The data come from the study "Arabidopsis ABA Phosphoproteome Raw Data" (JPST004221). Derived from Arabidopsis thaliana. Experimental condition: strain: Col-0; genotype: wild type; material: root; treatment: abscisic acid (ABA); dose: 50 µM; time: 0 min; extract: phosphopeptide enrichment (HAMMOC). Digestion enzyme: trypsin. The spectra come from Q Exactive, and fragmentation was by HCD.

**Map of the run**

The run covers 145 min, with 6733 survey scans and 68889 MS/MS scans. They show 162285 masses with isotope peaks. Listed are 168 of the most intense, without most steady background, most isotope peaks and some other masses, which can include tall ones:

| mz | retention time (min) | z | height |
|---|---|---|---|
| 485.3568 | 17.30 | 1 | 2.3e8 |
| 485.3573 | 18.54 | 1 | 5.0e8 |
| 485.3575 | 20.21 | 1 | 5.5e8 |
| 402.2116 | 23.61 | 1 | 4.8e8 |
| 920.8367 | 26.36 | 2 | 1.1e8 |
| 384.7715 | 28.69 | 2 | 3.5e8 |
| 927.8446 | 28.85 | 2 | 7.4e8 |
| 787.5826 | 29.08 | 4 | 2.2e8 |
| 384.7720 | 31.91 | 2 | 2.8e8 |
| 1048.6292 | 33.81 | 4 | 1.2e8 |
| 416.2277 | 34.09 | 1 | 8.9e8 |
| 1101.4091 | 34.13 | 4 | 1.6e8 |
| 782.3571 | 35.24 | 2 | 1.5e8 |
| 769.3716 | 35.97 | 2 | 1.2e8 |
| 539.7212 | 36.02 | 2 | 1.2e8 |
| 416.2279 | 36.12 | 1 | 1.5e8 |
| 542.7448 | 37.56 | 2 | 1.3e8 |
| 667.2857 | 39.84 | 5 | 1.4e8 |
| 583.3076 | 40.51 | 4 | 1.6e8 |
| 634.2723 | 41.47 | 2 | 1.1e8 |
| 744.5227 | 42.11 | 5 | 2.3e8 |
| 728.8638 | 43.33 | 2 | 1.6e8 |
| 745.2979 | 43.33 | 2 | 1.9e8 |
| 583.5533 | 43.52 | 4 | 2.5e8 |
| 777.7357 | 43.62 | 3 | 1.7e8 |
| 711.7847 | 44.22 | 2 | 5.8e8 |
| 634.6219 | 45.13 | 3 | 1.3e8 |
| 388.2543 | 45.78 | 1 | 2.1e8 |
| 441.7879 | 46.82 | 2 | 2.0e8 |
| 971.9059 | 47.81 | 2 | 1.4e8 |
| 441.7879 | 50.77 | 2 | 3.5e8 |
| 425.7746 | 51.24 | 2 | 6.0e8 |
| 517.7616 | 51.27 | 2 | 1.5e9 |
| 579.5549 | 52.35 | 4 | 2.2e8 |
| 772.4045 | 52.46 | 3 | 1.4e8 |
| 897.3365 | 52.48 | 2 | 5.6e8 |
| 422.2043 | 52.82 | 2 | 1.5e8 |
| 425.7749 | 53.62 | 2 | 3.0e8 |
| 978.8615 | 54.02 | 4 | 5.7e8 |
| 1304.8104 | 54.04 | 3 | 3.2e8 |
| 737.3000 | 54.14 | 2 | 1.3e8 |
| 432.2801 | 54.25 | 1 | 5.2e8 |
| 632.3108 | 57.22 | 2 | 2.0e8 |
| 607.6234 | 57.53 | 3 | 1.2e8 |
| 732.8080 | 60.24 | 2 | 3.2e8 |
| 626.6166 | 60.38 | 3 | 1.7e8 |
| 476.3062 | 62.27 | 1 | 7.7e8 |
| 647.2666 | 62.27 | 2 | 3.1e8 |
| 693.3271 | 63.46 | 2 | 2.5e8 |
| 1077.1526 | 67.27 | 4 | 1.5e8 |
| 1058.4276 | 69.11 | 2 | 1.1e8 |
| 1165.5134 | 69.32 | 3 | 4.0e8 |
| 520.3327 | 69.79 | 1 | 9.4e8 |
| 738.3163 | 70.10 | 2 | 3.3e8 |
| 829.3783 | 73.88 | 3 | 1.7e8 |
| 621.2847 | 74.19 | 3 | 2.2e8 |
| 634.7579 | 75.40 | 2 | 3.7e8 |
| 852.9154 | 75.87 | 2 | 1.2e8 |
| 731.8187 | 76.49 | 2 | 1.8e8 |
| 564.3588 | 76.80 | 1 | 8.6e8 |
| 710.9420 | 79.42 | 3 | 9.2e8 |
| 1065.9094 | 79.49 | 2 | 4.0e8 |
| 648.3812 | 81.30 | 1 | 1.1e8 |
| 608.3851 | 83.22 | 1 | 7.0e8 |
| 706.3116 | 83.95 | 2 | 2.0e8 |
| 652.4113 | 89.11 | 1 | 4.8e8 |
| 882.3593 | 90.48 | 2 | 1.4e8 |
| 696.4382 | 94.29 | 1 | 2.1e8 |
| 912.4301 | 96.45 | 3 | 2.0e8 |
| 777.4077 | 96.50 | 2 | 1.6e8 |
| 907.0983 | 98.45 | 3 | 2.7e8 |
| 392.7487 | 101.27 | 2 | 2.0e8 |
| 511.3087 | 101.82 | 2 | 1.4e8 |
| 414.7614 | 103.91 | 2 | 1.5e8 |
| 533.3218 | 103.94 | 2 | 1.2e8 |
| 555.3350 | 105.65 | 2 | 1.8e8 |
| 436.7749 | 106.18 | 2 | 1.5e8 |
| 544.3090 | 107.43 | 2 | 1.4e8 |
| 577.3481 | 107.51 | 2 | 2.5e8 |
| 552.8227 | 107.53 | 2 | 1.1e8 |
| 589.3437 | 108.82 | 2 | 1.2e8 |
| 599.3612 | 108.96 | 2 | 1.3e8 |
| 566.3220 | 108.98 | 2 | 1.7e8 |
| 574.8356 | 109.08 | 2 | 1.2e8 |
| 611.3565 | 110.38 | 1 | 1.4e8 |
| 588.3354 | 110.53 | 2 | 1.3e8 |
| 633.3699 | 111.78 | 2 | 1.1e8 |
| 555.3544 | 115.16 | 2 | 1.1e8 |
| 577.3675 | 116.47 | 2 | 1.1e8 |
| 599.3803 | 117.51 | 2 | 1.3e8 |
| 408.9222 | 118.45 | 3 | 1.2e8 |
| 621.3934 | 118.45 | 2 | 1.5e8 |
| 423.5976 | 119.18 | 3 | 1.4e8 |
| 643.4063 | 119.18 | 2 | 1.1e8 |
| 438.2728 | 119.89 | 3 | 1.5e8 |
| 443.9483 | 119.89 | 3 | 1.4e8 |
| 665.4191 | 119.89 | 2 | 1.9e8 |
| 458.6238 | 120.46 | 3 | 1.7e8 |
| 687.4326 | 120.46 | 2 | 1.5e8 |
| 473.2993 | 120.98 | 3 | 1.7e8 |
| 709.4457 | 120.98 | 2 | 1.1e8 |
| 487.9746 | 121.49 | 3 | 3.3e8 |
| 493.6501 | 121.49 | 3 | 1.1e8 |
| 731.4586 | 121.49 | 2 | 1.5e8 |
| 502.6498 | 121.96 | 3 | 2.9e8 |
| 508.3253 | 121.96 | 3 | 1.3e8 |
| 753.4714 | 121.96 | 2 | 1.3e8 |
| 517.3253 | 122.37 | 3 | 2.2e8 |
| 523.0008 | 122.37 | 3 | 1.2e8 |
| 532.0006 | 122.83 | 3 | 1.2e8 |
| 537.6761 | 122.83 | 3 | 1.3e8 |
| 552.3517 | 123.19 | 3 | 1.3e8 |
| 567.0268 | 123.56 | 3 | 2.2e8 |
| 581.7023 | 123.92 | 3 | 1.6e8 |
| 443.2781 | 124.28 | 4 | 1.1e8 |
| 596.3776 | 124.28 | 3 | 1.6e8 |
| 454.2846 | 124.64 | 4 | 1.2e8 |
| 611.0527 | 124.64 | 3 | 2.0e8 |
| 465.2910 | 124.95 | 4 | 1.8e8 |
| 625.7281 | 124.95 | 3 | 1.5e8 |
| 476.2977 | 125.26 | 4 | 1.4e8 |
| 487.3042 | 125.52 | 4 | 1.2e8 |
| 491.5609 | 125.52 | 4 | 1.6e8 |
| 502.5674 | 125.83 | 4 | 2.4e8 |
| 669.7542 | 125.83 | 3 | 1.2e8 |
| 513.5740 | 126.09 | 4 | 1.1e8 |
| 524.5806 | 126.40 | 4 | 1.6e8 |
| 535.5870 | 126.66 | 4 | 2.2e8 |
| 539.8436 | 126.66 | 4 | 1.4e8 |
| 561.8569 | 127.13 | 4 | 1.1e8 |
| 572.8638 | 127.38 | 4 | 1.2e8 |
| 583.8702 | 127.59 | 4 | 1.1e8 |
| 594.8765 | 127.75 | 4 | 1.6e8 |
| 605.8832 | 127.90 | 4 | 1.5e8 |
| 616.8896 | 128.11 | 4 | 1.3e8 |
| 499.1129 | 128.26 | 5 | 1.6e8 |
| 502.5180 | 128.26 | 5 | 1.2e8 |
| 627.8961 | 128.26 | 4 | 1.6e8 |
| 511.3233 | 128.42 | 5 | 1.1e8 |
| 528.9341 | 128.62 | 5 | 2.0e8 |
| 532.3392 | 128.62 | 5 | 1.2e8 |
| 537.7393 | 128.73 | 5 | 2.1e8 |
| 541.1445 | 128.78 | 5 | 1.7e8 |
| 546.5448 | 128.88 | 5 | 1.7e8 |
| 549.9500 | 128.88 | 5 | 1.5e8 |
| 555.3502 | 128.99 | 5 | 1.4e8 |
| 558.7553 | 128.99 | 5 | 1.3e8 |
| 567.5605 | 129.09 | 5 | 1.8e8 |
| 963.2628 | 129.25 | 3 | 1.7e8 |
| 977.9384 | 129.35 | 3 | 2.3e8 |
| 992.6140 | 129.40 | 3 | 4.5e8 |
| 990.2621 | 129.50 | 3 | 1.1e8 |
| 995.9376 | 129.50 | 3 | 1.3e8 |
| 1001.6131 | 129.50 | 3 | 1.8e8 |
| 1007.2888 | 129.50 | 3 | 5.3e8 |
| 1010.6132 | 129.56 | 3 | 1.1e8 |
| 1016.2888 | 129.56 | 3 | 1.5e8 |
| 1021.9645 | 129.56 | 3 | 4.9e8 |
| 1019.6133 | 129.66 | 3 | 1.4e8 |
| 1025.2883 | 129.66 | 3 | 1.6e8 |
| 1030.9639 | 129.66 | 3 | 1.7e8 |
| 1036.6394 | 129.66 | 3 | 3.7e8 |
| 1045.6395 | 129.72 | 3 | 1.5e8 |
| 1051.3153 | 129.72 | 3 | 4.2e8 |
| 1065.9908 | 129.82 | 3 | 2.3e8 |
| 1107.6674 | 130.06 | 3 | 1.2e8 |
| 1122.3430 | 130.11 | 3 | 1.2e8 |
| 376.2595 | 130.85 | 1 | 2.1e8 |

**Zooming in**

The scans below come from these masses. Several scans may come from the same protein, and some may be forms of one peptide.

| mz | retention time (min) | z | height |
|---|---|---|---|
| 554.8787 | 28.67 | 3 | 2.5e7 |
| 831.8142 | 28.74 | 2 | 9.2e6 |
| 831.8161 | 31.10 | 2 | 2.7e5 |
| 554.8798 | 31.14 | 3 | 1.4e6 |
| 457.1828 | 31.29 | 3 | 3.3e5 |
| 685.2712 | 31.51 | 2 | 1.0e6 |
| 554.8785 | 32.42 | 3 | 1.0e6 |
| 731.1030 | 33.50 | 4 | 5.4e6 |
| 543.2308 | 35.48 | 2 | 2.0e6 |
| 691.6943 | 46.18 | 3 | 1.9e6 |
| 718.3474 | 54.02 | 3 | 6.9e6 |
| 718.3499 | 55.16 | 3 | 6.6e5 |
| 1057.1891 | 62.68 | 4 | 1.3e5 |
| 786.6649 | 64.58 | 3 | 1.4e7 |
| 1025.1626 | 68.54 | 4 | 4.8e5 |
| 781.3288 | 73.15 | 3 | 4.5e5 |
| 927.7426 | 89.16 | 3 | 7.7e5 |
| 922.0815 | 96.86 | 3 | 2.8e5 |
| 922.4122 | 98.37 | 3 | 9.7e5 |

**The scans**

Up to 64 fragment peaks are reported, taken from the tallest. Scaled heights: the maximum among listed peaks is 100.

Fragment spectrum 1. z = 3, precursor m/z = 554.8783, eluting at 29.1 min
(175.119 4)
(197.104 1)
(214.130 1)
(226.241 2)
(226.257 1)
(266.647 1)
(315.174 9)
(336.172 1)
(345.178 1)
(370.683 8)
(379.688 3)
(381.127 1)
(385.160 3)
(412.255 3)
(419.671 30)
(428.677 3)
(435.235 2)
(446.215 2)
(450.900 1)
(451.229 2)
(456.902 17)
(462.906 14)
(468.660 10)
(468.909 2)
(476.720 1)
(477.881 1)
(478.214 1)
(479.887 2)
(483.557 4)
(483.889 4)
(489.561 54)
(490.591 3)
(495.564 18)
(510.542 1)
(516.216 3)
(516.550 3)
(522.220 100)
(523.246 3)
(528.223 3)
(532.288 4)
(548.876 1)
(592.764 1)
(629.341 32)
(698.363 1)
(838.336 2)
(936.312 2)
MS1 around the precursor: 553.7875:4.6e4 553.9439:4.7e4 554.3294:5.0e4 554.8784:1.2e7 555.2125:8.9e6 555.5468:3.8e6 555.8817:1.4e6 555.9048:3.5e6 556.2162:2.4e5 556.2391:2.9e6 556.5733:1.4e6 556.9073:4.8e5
Peak identities:
175.119 → y1
435.235 → y3
532.288 → y4
266.647 → y4++
629.341 → y5
315.174 → y5++
476.720 → y7++
214.130 → b2
381.127 → b3
698.363 → y6-H3PO4
592.764 → y9-H3PO4++
197.104 → b2-NH3
446.215 → b4-H3PO4
385.160 → b6-H3PO4++
936.312 → b7-H3PO4
468.660 → b7-H3PO4++
522.220 → precursor-H3PO4+++
548.876 → precursor-H2O+++
Proposed peptide: GRS(ph)YS(ph)RS(ph)PPPYR
Probability: 0.95

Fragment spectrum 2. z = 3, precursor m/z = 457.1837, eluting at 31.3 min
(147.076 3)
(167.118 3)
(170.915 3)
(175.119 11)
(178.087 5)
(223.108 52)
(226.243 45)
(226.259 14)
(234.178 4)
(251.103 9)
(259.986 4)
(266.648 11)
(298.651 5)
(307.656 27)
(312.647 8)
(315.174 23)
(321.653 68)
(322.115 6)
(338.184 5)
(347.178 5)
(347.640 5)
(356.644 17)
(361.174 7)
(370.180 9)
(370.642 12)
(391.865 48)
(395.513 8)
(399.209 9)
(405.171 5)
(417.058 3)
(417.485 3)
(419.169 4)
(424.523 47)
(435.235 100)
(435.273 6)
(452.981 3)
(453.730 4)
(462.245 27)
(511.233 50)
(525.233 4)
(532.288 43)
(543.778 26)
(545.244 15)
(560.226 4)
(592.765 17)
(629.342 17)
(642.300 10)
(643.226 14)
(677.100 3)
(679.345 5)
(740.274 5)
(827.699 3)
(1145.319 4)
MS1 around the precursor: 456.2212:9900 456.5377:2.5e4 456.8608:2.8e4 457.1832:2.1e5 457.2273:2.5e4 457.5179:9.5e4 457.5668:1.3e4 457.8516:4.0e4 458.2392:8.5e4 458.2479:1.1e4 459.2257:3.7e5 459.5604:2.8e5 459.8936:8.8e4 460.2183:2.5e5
Against scan 1, the neutral mass is about 293.08 Da lighter. Recurring here: that scan's y1, y3, y4, y4++, y5 and y5++.
Peak identities:
175.119 → y1
338.184 → y2
435.235 → y3
532.288 → y4
266.648 → y4++
629.342 → y5
315.174 → y5++
560.226 → y8++
251.103 → b2
511.233 → y8-H3PO4++
592.765 → y9-H3PO4++
643.226 → b5-H3PO4
322.115 → b5-H3PO4++
740.274 → b6-H3PO4
370.642 → b6-H3PO4++
419.169 → b7-H3PO4++
223.108 → a2
424.523 → precursor-H3PO4+++
Proposed peptide: SYS(ph)RS(ph)PPPYR
Probability: 0.99

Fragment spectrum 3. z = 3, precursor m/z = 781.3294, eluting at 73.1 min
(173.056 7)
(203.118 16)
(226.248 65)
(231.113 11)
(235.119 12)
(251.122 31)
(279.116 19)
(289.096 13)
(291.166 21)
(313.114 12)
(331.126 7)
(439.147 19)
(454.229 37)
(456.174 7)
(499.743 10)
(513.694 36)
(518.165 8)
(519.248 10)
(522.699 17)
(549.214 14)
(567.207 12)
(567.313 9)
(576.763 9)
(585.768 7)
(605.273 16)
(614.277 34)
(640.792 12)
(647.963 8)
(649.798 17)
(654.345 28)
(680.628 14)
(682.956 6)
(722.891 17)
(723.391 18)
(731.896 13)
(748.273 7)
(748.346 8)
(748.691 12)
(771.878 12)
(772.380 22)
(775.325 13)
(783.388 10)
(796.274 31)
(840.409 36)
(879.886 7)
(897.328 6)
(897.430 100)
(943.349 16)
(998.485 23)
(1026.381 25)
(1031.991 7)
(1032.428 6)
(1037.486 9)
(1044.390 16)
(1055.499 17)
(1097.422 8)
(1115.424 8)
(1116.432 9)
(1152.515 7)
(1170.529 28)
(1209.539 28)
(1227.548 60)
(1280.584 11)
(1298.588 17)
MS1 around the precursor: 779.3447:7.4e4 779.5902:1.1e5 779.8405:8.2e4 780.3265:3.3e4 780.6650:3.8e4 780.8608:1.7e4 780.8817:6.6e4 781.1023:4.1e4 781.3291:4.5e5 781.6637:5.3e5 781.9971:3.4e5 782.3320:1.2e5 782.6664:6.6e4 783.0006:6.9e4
Peak identities:
291.166 → y3
454.229 → y4
567.313 → y5
654.345 → y6
783.388 → y7
840.409 → y8
897.430 → y9
998.485 → y10
499.743 → y10++
1055.499 → y11
1170.529 → y12
585.768 → y12++
1227.548 → y13
614.277 → y13++
1298.588 → y14
649.798 → y14++
1032.428 → y21++
279.116 → b2
439.147 → b3
567.207 → b4
796.274 → b7
943.349 → b8
1044.390 → b9
1115.424 → b10
1037.486 → y11-H2O
519.248 → y11-H2O++
1152.515 → y12-H2O
576.763 → y12-H2O++
1209.539 → y13-H2O
605.273 → y13-H2O++
1280.584 → y14-H2O
640.792 → y14-H2O++
1026.381 → b9-H2O
1097.422 → b10-H2O
251.122 → a2
775.325 → precursor-H2O+++
173.056 → int(GD)
289.096 → int(C(cam)Q)
331.126 → int(GN(deam)GT)
1116.432 → b10 iso1
Proposed peptide: FMC(cam)QGGDFTAGN(deam)GTGGESIYGSK
Probability: 0.99

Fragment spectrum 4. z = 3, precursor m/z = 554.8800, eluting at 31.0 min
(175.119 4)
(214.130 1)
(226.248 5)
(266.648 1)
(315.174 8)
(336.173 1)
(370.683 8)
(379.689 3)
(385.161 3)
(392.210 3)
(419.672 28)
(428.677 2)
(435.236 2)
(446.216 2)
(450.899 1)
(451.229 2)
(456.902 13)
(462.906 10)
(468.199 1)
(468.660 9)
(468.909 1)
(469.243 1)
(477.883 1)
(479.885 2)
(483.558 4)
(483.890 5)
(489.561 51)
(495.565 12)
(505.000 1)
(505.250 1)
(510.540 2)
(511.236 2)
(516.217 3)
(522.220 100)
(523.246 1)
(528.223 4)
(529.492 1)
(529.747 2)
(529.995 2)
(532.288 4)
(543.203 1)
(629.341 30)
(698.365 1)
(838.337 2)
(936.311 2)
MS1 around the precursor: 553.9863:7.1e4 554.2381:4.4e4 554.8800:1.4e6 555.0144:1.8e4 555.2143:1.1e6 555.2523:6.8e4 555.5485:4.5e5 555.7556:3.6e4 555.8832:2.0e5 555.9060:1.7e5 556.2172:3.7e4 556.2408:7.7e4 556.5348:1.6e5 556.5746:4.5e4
The same precursor as scan 1, but 2 min later. The peaks in common include that scan's b2, y1, y3, y4, y4++, y5 and y5++.
Peak identities:
175.119 → y1
435.236 → y3
532.288 → y4
266.648 → y4++
629.341 → y5
315.174 → y5++
214.130 → b2
698.365 → y6-H3PO4
511.236 → y8-H3PO4++
446.216 → b4-H3PO4
385.161 → b6-H3PO4++
936.311 → b7-H3PO4
468.660 → b7-H3PO4++
522.220 → precursor-H3PO4+++
Proposed peptide: GRS(ph)YS(ph)RS(ph)PPPYR
Probability: 0.90
Not ruled out: GRSY(ph)S(ph)RS(ph)PPPYR [0.05]
Positional isomers that this scan does not fully resolve.

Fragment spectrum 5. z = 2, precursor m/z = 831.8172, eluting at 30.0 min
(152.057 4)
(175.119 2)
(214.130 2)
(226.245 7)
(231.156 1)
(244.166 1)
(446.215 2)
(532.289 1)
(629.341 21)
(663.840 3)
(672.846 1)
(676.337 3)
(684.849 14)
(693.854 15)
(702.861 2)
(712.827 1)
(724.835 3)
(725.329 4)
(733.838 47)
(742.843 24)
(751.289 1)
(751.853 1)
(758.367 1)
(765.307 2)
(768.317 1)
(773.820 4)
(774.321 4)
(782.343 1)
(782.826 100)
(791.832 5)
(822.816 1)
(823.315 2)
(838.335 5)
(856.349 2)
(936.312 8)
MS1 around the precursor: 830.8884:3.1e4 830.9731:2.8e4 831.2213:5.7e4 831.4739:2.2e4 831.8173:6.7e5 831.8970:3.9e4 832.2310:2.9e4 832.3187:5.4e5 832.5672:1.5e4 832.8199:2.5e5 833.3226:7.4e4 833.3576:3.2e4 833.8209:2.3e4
Same neutral mass as scan 4, in a different charge state. Shared peaks include that scan's b2, y1, y4 and y5.
Peak identities:
175.119 → y1
532.289 → y4
629.341 → y5
214.130 → b2
446.215 → b4-H3PO4
936.312 → b7-H3PO4
782.826 → precursor-H3PO4++
822.816 → precursor-H2O++
823.315 → precursor-NH3++
Proposed peptide: GRS(ph)YS(ph)RS(ph)PPPYR
Probability: 0.55

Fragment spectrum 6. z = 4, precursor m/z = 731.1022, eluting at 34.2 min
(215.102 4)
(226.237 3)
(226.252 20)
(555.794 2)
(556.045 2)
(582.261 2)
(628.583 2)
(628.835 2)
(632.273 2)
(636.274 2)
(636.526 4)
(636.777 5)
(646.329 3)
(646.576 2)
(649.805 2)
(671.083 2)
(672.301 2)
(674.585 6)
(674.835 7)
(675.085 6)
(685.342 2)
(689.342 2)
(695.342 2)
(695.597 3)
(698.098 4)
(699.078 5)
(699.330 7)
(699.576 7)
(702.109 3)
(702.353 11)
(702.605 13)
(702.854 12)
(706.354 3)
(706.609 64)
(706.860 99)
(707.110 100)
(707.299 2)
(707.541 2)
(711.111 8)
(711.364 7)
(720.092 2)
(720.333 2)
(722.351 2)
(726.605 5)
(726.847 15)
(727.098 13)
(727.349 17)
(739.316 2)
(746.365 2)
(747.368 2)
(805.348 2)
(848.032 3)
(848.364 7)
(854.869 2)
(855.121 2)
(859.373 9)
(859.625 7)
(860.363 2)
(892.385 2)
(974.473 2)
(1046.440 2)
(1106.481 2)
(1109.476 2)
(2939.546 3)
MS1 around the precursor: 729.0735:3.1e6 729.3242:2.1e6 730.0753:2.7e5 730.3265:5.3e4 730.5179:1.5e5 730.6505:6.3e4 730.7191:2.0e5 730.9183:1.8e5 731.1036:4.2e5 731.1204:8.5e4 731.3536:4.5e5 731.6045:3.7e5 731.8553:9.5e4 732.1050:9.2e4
Peak identities: none
Proposed peptide: unknown

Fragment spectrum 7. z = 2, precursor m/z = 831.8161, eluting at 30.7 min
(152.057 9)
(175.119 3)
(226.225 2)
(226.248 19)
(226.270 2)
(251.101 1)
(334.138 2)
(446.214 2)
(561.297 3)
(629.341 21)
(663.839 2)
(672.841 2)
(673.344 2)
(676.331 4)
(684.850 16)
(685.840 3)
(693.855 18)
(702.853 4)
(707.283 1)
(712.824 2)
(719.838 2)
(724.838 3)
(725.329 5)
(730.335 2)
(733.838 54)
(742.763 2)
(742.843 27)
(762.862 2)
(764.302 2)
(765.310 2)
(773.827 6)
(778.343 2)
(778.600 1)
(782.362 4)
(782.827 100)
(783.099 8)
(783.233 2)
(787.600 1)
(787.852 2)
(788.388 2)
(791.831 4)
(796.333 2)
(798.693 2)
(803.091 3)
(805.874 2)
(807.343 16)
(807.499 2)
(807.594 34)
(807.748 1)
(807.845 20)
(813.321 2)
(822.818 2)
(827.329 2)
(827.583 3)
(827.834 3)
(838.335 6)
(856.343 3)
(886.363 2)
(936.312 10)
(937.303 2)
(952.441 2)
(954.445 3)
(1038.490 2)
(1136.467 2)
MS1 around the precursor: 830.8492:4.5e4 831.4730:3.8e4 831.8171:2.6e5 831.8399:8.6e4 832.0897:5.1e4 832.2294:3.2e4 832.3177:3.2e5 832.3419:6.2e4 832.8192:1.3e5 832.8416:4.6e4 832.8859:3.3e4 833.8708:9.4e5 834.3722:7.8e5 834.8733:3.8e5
Peak identities:
175.119 → y1
629.341 → y5
796.333 → y6
952.441 → y7
778.343 → y6-H2O
446.214 → b4-H3PO4
936.312 → b7-H3PO4
782.827 → precursor-H3PO4++
822.818 → precursor-H2O++
Proposed peptide: GRS(ph)YS(ph)RS(ph)PPPYR
Probability: 0.45
Not ruled out: GRS(ph)Y(ph)SRS(ph)PPPYR [0.05]
Positional isomers that this scan does not fully resolve.

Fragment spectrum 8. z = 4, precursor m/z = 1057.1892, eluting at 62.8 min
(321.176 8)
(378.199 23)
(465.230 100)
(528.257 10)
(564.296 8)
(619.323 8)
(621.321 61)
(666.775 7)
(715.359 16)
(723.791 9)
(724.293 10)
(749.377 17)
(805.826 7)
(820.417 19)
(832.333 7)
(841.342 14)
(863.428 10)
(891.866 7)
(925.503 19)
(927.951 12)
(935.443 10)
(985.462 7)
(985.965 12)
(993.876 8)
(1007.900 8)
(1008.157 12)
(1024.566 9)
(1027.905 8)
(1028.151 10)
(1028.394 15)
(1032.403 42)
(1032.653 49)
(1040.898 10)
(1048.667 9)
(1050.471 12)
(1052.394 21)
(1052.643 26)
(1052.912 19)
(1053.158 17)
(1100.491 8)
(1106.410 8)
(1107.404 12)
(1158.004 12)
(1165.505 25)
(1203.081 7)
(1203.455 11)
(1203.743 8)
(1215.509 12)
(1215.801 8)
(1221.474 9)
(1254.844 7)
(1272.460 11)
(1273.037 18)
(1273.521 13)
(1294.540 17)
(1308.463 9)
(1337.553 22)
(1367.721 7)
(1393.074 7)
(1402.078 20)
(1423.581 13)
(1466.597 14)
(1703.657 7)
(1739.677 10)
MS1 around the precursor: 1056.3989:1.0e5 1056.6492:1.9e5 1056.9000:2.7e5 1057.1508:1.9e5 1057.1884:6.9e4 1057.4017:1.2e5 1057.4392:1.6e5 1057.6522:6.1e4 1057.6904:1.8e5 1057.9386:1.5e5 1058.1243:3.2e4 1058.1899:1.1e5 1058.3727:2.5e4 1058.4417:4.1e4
Peak identities:
321.176 → y3
378.199 → y4
465.230 → y5
564.296 → y6
621.321 → y7
749.377 → y8
820.417 → y9
935.443 → y10
1050.471 → y11
1165.505 → y12
1294.540 → y13
1423.581 → y14
841.342 → y16++
1308.463 → y24++
715.359 → b6
925.503 → b8
1024.566 → b9
863.428 → b15++
927.951 → b16++
985.462 → b17++
1100.491 → b19++
1158.004 → b20++
1215.509 → b21++
1273.037 → b22++
1337.553 → b23++
1402.078 → b24++
1466.597 → b25++
1703.657 → b29++
1221.474 → b32+++
832.333 → y16-H2O++
1393.074 → b24-H2O++
985.965 → b17++ iso1
Proposed peptide: KLQTDEPIVEDVKDDEDDDDDDEEEEDDDAQGVSGSSK
Probability: 0.99

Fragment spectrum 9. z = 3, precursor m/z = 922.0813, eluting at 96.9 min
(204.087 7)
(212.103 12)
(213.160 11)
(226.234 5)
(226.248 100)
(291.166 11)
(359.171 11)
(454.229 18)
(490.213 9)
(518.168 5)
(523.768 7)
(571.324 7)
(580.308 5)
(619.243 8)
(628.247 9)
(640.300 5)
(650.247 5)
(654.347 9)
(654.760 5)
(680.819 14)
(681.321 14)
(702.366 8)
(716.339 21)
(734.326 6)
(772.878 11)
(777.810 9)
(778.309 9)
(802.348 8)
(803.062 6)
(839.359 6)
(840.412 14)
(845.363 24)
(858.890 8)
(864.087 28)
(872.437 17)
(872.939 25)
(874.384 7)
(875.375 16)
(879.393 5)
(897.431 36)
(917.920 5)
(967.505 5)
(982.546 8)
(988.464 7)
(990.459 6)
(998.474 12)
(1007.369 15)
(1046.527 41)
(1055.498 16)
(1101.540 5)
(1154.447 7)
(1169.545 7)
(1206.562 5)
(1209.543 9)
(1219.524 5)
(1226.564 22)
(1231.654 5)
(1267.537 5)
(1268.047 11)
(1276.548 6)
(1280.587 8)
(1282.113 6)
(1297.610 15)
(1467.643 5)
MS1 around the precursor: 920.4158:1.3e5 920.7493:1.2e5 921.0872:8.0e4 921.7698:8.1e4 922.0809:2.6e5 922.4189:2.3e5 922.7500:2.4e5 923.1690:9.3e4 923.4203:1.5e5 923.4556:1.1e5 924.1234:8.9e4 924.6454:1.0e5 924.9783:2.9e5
Compared with scan 3, this peptide measures about 422.26 Da heavier. Recurring here: that scan's y3, y4, y6, y8, y9, y10 and y11.
Peak identities:
291.166 → y3
454.229 → y4
654.347 → y6
840.412 → y8
897.431 → y9
998.474 → y10
1055.498 → y11
1169.545 → y12
1226.564 → y13
1297.610 → y14
1276.548 → y25++
213.160 → b2
571.324 → b5
702.366 → b6
990.459 → b8
1219.524 → b11
1467.643 → b13
1209.543 → y13-NH3
1280.587 → y14-NH3
640.300 → y14-H2O++
879.393 → y19-NH3++
1267.537 → y25-H2O++
845.363 → b7-NH3
359.171 → int(PNF)
490.213 → int(PNFM)
650.247 → int(PNFMC(cam))
1268.047 → y25-H2O++ iso1
Proposed peptide: VIPNFMC(cam)QGGDFTAGNGTGGESIYGSK
Probability: 0.99

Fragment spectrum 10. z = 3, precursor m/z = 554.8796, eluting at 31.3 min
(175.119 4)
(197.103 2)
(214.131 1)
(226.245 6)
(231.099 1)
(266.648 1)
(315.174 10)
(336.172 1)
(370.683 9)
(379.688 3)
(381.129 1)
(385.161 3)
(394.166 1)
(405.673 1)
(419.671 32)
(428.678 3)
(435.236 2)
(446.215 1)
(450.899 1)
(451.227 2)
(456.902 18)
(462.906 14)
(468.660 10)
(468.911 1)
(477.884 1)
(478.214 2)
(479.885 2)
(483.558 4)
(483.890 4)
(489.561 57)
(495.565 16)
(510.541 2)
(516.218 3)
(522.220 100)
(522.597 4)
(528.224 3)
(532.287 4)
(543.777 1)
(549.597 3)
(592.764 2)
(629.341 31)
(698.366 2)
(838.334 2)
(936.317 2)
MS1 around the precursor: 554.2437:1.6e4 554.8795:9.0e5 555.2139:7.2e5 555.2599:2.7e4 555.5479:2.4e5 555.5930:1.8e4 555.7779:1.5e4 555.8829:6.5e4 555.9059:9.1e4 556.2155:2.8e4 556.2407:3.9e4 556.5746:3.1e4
Same precursor as scan 4 and at about the same time. The peaks in common include scan 4's b2, y1, y3, y4, y4++, y5 and y5++.
Peak identities:
175.119 → y1
435.236 → y3
532.287 → y4
266.648 → y4++
629.341 → y5
315.174 → y5++
214.131 → b2
381.129 → b3
698.366 → y6-H3PO4
592.764 → y9-H3PO4++
197.103 → b2-NH3
446.215 → b4-H3PO4
385.161 → b6-H3PO4++
936.317 → b7-H3PO4
468.660 → b7-H3PO4++
522.220 → precursor-H3PO4+++
Proposed peptide: GRS(ph)YS(ph)RS(ph)PPPYR
Probability: 0.95

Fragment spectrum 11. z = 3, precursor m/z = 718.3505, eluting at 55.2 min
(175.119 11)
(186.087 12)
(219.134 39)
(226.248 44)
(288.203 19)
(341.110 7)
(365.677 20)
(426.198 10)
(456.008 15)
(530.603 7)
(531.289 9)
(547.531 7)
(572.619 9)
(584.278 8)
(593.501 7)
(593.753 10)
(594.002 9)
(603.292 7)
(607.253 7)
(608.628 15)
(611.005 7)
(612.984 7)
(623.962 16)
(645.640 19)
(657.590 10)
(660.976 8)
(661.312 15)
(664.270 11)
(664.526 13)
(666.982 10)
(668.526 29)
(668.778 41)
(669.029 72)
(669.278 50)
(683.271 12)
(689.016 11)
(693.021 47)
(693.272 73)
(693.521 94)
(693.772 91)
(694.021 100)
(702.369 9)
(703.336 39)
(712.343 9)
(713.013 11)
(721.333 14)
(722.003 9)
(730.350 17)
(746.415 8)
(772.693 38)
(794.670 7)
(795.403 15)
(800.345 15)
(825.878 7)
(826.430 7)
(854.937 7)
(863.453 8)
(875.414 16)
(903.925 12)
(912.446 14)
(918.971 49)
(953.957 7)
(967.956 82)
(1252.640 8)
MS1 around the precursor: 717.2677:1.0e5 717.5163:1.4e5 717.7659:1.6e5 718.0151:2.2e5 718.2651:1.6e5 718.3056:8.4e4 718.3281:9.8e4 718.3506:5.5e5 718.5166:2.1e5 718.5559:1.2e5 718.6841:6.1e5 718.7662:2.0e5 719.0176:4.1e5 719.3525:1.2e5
Peak identities:
219.134 → y2
683.271 → b7
603.292 → b12++
702.369 → b14++
795.403 → b16++
875.414 → b17++
903.925 → b18++
967.956 → b19++
863.453 → y17-NH3++
746.415 → b16-H3PO4++
826.430 → b17-H3PO4++
854.937 → b18-H3PO4++
918.971 → b19-H3PO4++
712.343 → precursor-H2O+++
Proposed peptide: VGSS(ph)SGKPTKPVVVADC(cam)GQLS
Probability: 0.35
Not ruled out: VGS(ph)SSGKPTKPVVVADC(cam)GQLS [0.25]; VGSSS(ph)GKPTKPVVVADC(cam)GQLS [0.25]
Positional isomers that this scan does not fully resolve.

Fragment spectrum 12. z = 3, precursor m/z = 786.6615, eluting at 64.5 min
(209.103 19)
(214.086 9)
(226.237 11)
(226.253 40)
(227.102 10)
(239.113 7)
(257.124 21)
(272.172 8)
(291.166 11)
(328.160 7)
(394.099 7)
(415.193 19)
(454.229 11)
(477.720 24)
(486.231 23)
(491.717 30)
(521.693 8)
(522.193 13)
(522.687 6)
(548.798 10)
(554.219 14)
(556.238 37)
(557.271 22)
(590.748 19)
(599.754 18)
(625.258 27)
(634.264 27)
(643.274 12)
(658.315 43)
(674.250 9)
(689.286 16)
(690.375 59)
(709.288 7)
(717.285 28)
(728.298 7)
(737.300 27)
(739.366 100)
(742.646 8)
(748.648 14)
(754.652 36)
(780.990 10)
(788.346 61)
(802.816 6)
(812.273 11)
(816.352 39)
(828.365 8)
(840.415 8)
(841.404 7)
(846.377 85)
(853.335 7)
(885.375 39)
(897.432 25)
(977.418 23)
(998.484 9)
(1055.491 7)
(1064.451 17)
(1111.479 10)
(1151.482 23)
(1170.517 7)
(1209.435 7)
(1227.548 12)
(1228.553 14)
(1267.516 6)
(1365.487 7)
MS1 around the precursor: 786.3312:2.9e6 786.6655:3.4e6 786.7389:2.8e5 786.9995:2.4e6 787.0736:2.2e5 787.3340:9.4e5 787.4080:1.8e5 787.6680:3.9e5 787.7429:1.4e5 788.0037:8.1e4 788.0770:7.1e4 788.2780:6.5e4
Against scan 3, this peptide measures about 16.00 Da heavier. Recurring here: scan 3's y3, y4, y8, y9, y10, y11, y12 and y13. Moved by the same mass: scan 3's b7 to 812.273.
Peak identities:
291.166 → y3
454.229 → y4
840.415 → y8
897.432 → y9
998.484 → y10
1055.491 → y11
1170.517 → y12
1227.548 → y13
812.273 → b7
780.990 → precursor-NH3+++
1228.553 → y13 iso1
Proposed peptide: FM(ox)C(cam)QGGDFTAGN(deam)GTGGESIYGSK
Probability: 0.90

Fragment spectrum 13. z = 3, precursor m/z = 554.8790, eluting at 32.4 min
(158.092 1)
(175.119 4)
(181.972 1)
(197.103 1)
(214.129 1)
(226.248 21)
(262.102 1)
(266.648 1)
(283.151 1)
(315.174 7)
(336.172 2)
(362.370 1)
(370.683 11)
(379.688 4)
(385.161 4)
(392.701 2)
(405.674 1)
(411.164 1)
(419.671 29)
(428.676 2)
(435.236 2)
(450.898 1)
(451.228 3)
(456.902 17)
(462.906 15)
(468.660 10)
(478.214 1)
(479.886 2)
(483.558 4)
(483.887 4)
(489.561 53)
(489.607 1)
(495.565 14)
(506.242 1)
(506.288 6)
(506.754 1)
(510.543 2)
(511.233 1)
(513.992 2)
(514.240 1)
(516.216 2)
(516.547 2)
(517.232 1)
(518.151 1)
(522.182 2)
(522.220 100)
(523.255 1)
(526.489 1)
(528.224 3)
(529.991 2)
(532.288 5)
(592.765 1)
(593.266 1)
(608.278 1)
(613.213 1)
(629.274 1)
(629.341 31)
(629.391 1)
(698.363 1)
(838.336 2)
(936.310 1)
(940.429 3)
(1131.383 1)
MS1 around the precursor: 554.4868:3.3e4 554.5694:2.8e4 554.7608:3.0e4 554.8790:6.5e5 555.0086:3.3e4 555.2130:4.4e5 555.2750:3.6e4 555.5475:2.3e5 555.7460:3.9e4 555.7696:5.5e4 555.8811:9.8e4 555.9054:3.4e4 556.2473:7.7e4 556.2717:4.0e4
Same precursor as scan 10. Shared peaks include scan 10's b2, y1, y3, y4, y4++, y5 and y5++.
Peak identities:
175.119 → y1
435.236 → y3
532.288 → y4
266.648 → y4++
629.341 → y5
315.174 → y5++
214.129 → b2
158.092 → y1-NH3
698.363 → y6-H3PO4
511.233 → y8-H3PO4++
592.765 → y9-H3PO4++
197.103 → b2-NH3
283.151 → b3-H3PO4
613.213 → b5-H3PO4
385.161 → b6-H3PO4++
936.310 → b7-H3PO4
468.660 → b7-H3PO4++
522.220 → precursor-H3PO4+++
593.266 → y9-H3PO4++ iso1
Proposed peptide: GRS(ph)YS(ph)RS(ph)PPPYR
Probability: 0.95

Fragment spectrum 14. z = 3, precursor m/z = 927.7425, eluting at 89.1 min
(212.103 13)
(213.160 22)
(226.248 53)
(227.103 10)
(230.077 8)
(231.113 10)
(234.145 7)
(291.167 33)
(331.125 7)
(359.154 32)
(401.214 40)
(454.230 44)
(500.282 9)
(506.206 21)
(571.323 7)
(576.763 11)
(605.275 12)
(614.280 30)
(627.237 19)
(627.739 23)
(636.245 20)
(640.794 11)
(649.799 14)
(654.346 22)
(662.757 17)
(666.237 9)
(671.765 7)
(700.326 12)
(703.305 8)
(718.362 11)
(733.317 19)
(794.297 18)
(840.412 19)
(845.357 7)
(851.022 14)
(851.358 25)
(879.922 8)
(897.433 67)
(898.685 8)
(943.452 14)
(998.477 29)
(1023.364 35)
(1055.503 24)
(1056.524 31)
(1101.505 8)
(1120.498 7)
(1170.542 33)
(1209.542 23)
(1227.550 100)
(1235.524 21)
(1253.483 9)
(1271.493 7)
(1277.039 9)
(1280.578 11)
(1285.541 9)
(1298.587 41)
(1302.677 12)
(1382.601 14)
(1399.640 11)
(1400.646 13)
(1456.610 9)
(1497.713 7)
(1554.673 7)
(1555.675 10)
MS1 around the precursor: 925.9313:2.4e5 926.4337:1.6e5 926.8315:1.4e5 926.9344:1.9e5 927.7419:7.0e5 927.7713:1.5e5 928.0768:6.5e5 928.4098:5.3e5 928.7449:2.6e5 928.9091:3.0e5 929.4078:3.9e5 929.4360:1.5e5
Relative to scan 12, the neutral mass is about 423.24 Da heavier. Shared peaks include scan 12's y3, y4, y8, y9, y10, y11, y12 and y13. Shifted by that mass: that scan's b7 to 1235.524 (b11 here).
Peak identities:
234.145 → y2
291.167 → y3
454.230 → y4
654.346 → y6
840.412 → y8
897.433 → y9
998.477 → y10
1055.503 → y11
1170.542 → y12
1227.550 → y13
614.280 → y13++
1298.587 → y14
649.799 → y14++
1399.640 → y15
700.326 → y15++
213.160 → b2
571.323 → b5
718.362 → b6
1120.498 → b10
1235.524 → b11
1382.601 → b12
1554.673 → b14
576.763 → y12-H2O++
1209.542 → y13-H2O
605.275 → y13-H2O++
1280.578 → y14-H2O
640.794 → y14-H2O++
851.358 → y18-NH3++
212.103 → int(PN)
230.077 → int(GGD)
331.125 → int(GN(deam)GT)
506.206 → int(PNFM(ox))
666.237 → int(PNFM(ox)C(cam))
794.297 → int(PNFM(ox)C(cam)Q)
1400.646 → y15 iso1
1555.675 → b14 iso1
Proposed peptide: VIPNFM(ox)C(cam)QGGDFTAGN(deam)GTGGESIYGSK
Probability: 0.99

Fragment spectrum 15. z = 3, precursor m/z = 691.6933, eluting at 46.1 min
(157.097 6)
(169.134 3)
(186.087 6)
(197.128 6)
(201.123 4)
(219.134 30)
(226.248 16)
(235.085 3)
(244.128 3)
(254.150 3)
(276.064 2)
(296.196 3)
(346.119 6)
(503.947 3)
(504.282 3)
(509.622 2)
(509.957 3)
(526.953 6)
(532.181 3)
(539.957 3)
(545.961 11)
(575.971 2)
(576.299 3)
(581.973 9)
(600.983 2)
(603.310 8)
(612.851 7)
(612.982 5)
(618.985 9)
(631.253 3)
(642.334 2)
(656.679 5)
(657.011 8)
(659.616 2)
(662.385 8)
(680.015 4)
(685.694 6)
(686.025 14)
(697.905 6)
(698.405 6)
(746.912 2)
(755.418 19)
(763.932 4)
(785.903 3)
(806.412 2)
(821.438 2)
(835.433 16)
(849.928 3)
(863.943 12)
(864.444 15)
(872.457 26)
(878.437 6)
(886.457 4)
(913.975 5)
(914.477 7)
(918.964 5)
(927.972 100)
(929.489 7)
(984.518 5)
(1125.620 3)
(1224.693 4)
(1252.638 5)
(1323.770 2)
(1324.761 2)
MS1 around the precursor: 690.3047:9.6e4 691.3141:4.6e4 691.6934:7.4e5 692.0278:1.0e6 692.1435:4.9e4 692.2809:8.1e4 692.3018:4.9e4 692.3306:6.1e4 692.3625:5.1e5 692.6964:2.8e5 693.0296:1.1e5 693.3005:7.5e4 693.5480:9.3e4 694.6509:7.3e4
Peak identities:
219.134 → y2
157.097 → b2
244.128 → b3
603.310 → b7
1125.620 → b12
1224.693 → b13
612.851 → b13++
1323.770 → b14
662.385 → b14++
697.905 → b15++
755.418 → b16++
835.433 → b17++
863.943 → b18++
927.972 → b19++
984.518 → b20++
201.123 → y2-H2O
918.964 → b19-H2O++
685.694 → precursor-H2O+++
169.134 → int(PV-CO)
186.087 → int(GQ)
197.128 → int(PV)
276.064 → int(DC(cam))
296.196 → int(PVV)
346.119 → int(C(cam)GQ)
686.025 → precursor-H2O+++ iso1
698.405 → b15++ iso1
864.444 → b18++ iso1
Proposed peptide: VGSSSGKPTKPVVVADC(cam)GQLS
Probability: 0.99

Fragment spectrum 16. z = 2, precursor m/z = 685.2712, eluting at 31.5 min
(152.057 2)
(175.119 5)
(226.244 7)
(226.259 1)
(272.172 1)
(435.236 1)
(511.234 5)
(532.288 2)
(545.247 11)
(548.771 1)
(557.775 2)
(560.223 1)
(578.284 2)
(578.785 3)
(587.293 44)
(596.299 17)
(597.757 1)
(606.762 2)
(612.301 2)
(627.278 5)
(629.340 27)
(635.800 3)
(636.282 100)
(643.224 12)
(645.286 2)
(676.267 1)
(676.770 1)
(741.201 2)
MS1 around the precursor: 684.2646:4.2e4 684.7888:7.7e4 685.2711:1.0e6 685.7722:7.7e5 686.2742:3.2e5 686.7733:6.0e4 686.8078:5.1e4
Same neutral mass as scan 2, in a different charge state and at about the same time. Shared peaks include that scan's y1, y3, y4, y5 and y8++.
Peak identities:
175.119 → y1
435.236 → y3
532.288 → y4
629.340 → y5
560.223 → y8++
741.201 → b5
511.234 → y8-H3PO4++
643.224 → b5-H3PO4
636.282 → precursor-H3PO4++
676.267 → precursor-H2O++
676.770 → precursor-H2O++ iso1
Proposed peptide: SYS(ph)RS(ph)PPPYR
Probability: 0.98

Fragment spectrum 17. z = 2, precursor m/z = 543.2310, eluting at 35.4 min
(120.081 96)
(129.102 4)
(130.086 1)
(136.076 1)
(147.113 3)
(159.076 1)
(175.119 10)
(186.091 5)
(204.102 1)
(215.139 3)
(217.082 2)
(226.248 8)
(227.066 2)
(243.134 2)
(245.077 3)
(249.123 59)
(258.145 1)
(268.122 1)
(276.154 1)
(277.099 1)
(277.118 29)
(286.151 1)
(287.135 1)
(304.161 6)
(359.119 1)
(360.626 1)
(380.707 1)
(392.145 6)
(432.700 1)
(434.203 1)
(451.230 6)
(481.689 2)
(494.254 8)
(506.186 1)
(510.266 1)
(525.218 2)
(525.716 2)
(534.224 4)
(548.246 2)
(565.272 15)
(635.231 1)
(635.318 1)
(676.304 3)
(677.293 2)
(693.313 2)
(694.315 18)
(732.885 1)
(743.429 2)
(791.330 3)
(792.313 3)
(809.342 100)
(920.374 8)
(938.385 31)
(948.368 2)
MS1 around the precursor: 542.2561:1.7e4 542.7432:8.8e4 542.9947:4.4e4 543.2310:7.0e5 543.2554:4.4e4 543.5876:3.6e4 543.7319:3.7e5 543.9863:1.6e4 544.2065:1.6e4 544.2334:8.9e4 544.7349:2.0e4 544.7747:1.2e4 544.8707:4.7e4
Peak identities:
175.119 → y1
304.161 → y2
451.230 → y3
565.272 → y4
694.315 → y5
809.342 → y6
938.385 → y7
277.118 → b2
392.145 → b3
635.231 → b5
286.151 → y2-H2O
287.135 → y2-NH3
434.203 → y3-NH3
548.246 → y4-NH3
676.304 → y5-H2O
677.293 → y5-NH3
791.330 → y6-H2O
792.313 → y6-NH3
920.374 → y7-H2O
249.123 → a2
534.224 → precursor-H2O++
217.082 → int(ED-CO)
227.066 → int(ED-H2O)
245.077 → int(ED)
359.119 → int(DEN)
506.186 → int(DENF)
120.081 → F immonium
Proposed peptide: FEDENFER
Probability: 0.99

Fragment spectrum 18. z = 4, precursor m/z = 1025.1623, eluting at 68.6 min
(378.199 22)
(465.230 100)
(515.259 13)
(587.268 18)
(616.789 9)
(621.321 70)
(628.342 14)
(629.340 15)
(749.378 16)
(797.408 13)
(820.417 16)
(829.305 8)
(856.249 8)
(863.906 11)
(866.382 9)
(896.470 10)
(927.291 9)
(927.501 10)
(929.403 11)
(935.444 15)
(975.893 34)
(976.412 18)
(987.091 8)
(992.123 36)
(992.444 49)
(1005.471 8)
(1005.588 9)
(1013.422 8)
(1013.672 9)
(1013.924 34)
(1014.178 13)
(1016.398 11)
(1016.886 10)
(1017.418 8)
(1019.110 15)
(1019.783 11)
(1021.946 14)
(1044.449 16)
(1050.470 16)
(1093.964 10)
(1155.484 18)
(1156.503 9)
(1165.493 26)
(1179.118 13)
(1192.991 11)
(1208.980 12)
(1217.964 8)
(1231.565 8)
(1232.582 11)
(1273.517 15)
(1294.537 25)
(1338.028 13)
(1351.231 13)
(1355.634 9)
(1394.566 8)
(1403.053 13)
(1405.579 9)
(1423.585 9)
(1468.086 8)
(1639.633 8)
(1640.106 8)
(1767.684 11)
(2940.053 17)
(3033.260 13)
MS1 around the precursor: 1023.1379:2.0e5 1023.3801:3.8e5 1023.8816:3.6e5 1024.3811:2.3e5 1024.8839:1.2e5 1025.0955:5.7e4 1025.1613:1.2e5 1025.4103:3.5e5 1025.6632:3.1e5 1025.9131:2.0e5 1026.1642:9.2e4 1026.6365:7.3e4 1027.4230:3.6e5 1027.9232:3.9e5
Against scan 8, this peptide measures about 128.11 Da lighter. The peaks in common include that scan's y7, y8, y9, y10, y11, y12, y13 and y14. Shifted by that mass, divided by the ion's charge: that scan's b8 to 797.408 (b7 here), b9 to 896.470 (b8 here), b16++ to 863.906 (b15++ here), b20++ to 1093.964 (b19++ here), b22++ to 1208.980 (b21++ here).
Peak identities:
378.199 → y4
465.230 → y5
621.321 → y7
749.378 → y8
820.417 → y9
935.444 → y10
1050.470 → y11
1165.493 → y12
1294.537 → y13
1423.585 → y14
587.268 → b5
797.408 → b7
896.470 → b8
863.906 → b15++
1093.964 → b19++
1208.980 → b21++
1273.517 → b22++
1338.028 → b23++
1767.684 → b31++
1405.579 → y14-H2O
2940.053 → y27-H2O
Proposed peptide: LQTDEPIVEDVKDDEDDDDDDEEEEDDDAQGVSGSSK
Probability: 0.99

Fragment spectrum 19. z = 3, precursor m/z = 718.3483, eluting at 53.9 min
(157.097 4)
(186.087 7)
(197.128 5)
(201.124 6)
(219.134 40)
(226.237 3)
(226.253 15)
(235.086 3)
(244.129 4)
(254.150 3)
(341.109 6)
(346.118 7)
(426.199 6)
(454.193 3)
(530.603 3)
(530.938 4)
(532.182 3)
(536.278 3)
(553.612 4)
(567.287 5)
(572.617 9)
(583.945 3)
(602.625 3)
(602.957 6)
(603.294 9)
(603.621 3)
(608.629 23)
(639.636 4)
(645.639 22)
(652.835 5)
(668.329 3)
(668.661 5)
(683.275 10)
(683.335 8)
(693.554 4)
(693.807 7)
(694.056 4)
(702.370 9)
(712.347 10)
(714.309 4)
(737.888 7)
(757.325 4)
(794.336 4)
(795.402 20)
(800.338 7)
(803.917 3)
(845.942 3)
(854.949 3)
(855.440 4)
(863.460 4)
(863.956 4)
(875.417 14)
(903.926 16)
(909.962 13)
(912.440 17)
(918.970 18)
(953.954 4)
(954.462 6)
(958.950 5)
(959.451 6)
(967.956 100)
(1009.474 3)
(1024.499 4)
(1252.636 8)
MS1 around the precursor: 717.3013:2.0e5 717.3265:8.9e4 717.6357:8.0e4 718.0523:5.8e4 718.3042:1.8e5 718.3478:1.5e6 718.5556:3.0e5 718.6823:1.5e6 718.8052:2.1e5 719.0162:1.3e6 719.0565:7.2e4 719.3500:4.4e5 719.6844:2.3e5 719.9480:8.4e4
Peak identities:
219.134 → y2
157.097 → b2
244.129 → b3
683.275 → b7
1009.474 → b10
603.294 → b12++
652.835 → b13++
702.370 → b14++
737.888 → b15++
795.402 → b16++
875.417 → b17++
903.926 → b18++
967.956 → b19++
1024.499 → b20++
201.124 → y2-H2O
918.970 → b19-H3PO4++
958.950 → b19-H2O++
959.451 → b19-NH3++
712.347 → precursor-H2O+++
186.087 → int(GQ)
197.128 → int(PV)
346.118 → int(C(cam)GQ)
Proposed peptide: VGSSS(ph)GKPTKPVVVADC(cam)GQLS
Probability: 0.45
Not ruled out: VGSS(ph)SGKPTKPVVVADC(cam)GQLS [0.40]; VGSSSGKPT(ph)KPVVVADC(cam)GQLS [0.05]; VGS(ph)SSGKPTKPVVVADC(cam)GQLS [0.05]
Positional isomers that this scan does not fully resolve.

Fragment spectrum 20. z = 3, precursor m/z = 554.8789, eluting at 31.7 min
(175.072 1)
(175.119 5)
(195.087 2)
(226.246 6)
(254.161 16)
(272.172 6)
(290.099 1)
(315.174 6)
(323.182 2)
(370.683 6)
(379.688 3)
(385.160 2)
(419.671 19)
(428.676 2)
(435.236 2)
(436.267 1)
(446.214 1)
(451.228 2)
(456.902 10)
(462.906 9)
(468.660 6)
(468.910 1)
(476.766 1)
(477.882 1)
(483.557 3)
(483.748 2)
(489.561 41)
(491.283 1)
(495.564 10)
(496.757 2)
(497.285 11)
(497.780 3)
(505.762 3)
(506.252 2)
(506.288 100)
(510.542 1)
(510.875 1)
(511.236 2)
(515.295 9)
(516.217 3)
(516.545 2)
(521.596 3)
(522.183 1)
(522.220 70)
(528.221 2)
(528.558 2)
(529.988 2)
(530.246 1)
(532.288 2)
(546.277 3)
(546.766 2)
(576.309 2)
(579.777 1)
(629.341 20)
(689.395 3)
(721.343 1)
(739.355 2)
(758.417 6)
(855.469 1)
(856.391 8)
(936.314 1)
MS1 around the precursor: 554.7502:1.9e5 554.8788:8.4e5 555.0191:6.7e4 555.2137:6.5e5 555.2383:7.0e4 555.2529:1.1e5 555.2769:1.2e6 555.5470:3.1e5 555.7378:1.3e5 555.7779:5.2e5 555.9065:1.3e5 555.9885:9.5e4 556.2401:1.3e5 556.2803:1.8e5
Same precursor as scan 13. The peaks in common include that scan's y1, y3, y4, y5 and y5++.
Peak identities:
175.119 → y1
435.236 → y3
532.288 → y4
629.341 → y5
315.174 → y5++
511.236 → y8-H3PO4++
446.214 → b4-H3PO4
385.160 → b6-H3PO4++
936.314 → b7-H3PO4
468.660 → b7-H3PO4++
522.220 → precursor-H3PO4+++
Proposed peptide: GRS(ph)YS(ph)RS(ph)PPPYR
Probability: 0.55
Not ruled out: GRSY(ph)S(ph)RS(ph)PPPYR [0.05]
Positional isomers that this scan does not fully resolve.

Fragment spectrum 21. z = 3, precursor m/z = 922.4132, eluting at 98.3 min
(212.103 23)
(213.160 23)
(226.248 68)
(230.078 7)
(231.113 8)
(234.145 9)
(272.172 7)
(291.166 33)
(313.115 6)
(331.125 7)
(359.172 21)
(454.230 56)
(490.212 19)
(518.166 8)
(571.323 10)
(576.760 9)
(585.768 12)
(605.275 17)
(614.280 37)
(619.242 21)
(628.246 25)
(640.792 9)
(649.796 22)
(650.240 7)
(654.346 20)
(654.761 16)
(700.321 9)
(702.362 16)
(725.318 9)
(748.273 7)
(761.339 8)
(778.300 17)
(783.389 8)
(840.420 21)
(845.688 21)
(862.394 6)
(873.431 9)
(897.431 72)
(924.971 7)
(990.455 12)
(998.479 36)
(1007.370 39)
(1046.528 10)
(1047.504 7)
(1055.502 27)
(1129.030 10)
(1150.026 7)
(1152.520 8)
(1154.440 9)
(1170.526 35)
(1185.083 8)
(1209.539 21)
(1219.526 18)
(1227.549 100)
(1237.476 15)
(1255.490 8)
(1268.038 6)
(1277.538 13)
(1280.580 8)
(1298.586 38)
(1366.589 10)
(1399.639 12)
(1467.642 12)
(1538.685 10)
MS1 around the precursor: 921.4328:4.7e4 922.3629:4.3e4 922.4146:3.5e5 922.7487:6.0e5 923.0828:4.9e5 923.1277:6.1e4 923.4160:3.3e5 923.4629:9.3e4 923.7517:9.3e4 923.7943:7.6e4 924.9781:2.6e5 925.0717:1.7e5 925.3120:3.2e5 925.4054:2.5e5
Against scan 9, the neutral mass is about 1.00 Da heavier. Recurring here: scan 9's b11, b13, y3, y4, y6, y9, y10 and y11. Shifted by that mass: scan 9's y12 to 1170.526, y13 to 1227.549, y14 to 1298.586.
Peak identities:
234.145 → y2
291.166 → y3
454.230 → y4
654.346 → y6
783.389 → y7
897.431 → y9
998.479 → y10
1055.502 → y11
1170.526 → y12
585.768 → y12++
1227.549 → y13
614.280 → y13++
1298.586 → y14
649.796 → y14++
1399.639 → y15
700.321 → y15++
213.160 → b2
571.323 → b5
702.362 → b6
862.394 → b7
990.455 → b8
1219.526 → b11
1366.589 → b12
1467.642 → b13
1538.685 → b14
1152.520 → y12-H2O
576.760 → y12-H2O++
1209.539 → y13-H2O
605.275 → y13-H2O++
1280.580 → y14-H2O
640.792 → y14-H2O++
1268.038 → y25-H2O++
212.103 → int(PN)
230.078 → int(GGD)
331.125 → int(GN(deam)GT)
359.172 → int(PNF)
490.212 → int(PNFM)
650.240 → int(PNFMC(cam))
778.300 → int(PNFMC(cam)Q)
Proposed peptide: VIPNFMC(cam)QGGDFTAGN(deam)GTGGESIYGSK
Probability: 0.99

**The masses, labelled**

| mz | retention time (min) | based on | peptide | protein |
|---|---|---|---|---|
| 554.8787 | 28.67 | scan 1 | GRS(ph)YS(ph)RS(ph)PPPYR | RSZ22 |
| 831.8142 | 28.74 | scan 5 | GRS(ph)YS(ph)RS(ph)PPPYR (uncertain) | RSZ22, if the peptide is right |
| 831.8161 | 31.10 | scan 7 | GRS(ph)YS(ph)RS(ph)PPPYR (only a guess) | RSZ22, if the peptide is right |
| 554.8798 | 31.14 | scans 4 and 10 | GRS(ph)YS(ph)RS(ph)PPPYR | RSZ22 |
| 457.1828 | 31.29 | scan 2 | SYS(ph)RS(ph)PPPYR | RSZ22 |
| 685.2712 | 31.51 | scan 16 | SYS(ph)RS(ph)PPPYR | RSZ22 |
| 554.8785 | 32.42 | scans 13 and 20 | GRS(ph)YS(ph)RS(ph)PPPYR | RSZ22 |
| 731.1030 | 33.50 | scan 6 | no label | - |
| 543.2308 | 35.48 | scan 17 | FEDENFER | CYP18-3 (or a close relative) |
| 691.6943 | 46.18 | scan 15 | VGSSSGKPTKPVVVADC(cam)GQLS | CYP18-3 |
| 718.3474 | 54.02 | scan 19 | VGSSS(ph)GKPTKPVVVADC(cam)GQLS (site uncertain) | CYP18-3 |
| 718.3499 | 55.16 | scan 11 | VGSS(ph)SGKPTKPVVVADC(cam)GQLS (site uncertain) | CYP18-3 |
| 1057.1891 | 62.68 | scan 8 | KLQTDEPIVEDVKDDEDDDDDDEEEEDDDAQGVSGSSK | At3g49470 |
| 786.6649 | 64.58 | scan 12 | FM(ox)C(cam)QGGDFTAGN(deam)GTGGESIYGSK | CYP18-3 (or a close relative) |
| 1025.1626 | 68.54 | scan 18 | LQTDEPIVEDVKDDEDDDDDDEEEEDDDAQGVSGSSK | At3g49470 |
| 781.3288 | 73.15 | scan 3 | FMC(cam)QGGDFTAGN(deam)GTGGESIYGSK | CYP18-3 (or a close relative) |
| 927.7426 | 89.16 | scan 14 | VIPNFM(ox)C(cam)QGGDFTAGN(deam)GTGGESIYGSK | CYP18-3 |
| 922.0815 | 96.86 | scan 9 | VIPNFMC(cam)QGGDFTAGNGTGGESIYGSK | CYP18-3 |
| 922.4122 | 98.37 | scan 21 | VIPNFMC(cam)QGGDFTAGN(deam)GTGGESIYGSK | CYP18-3 |

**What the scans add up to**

- Scans 1, 2, 4, 10, 13 and 16: 2 peptides of Serine/arginine-rich splicing factor RSZ22 (RSZ22, O81126). These scans cover residues 168-179 of its 200 residues. Scans 5, 7 and 20 may belong here too.
- Scans 3, 9, 11, 12, 14, 15, 17, 19 and 21: 4 peptides of Peptidyl-prolyl cis-trans isomerase CYP18-3 (CYP18-3, P34790). These scans cover residues 63-97 and 152-172 of its 172 residues. 2 of the peptides could also come from a close relative.
- Scans 8 and 18: 2 peptides of Nascent polypeptide-associated complex subunit alpha-like protein 2 (At3g49470, Q94JX9). These scans cover residues 31-68 of its 217 residues.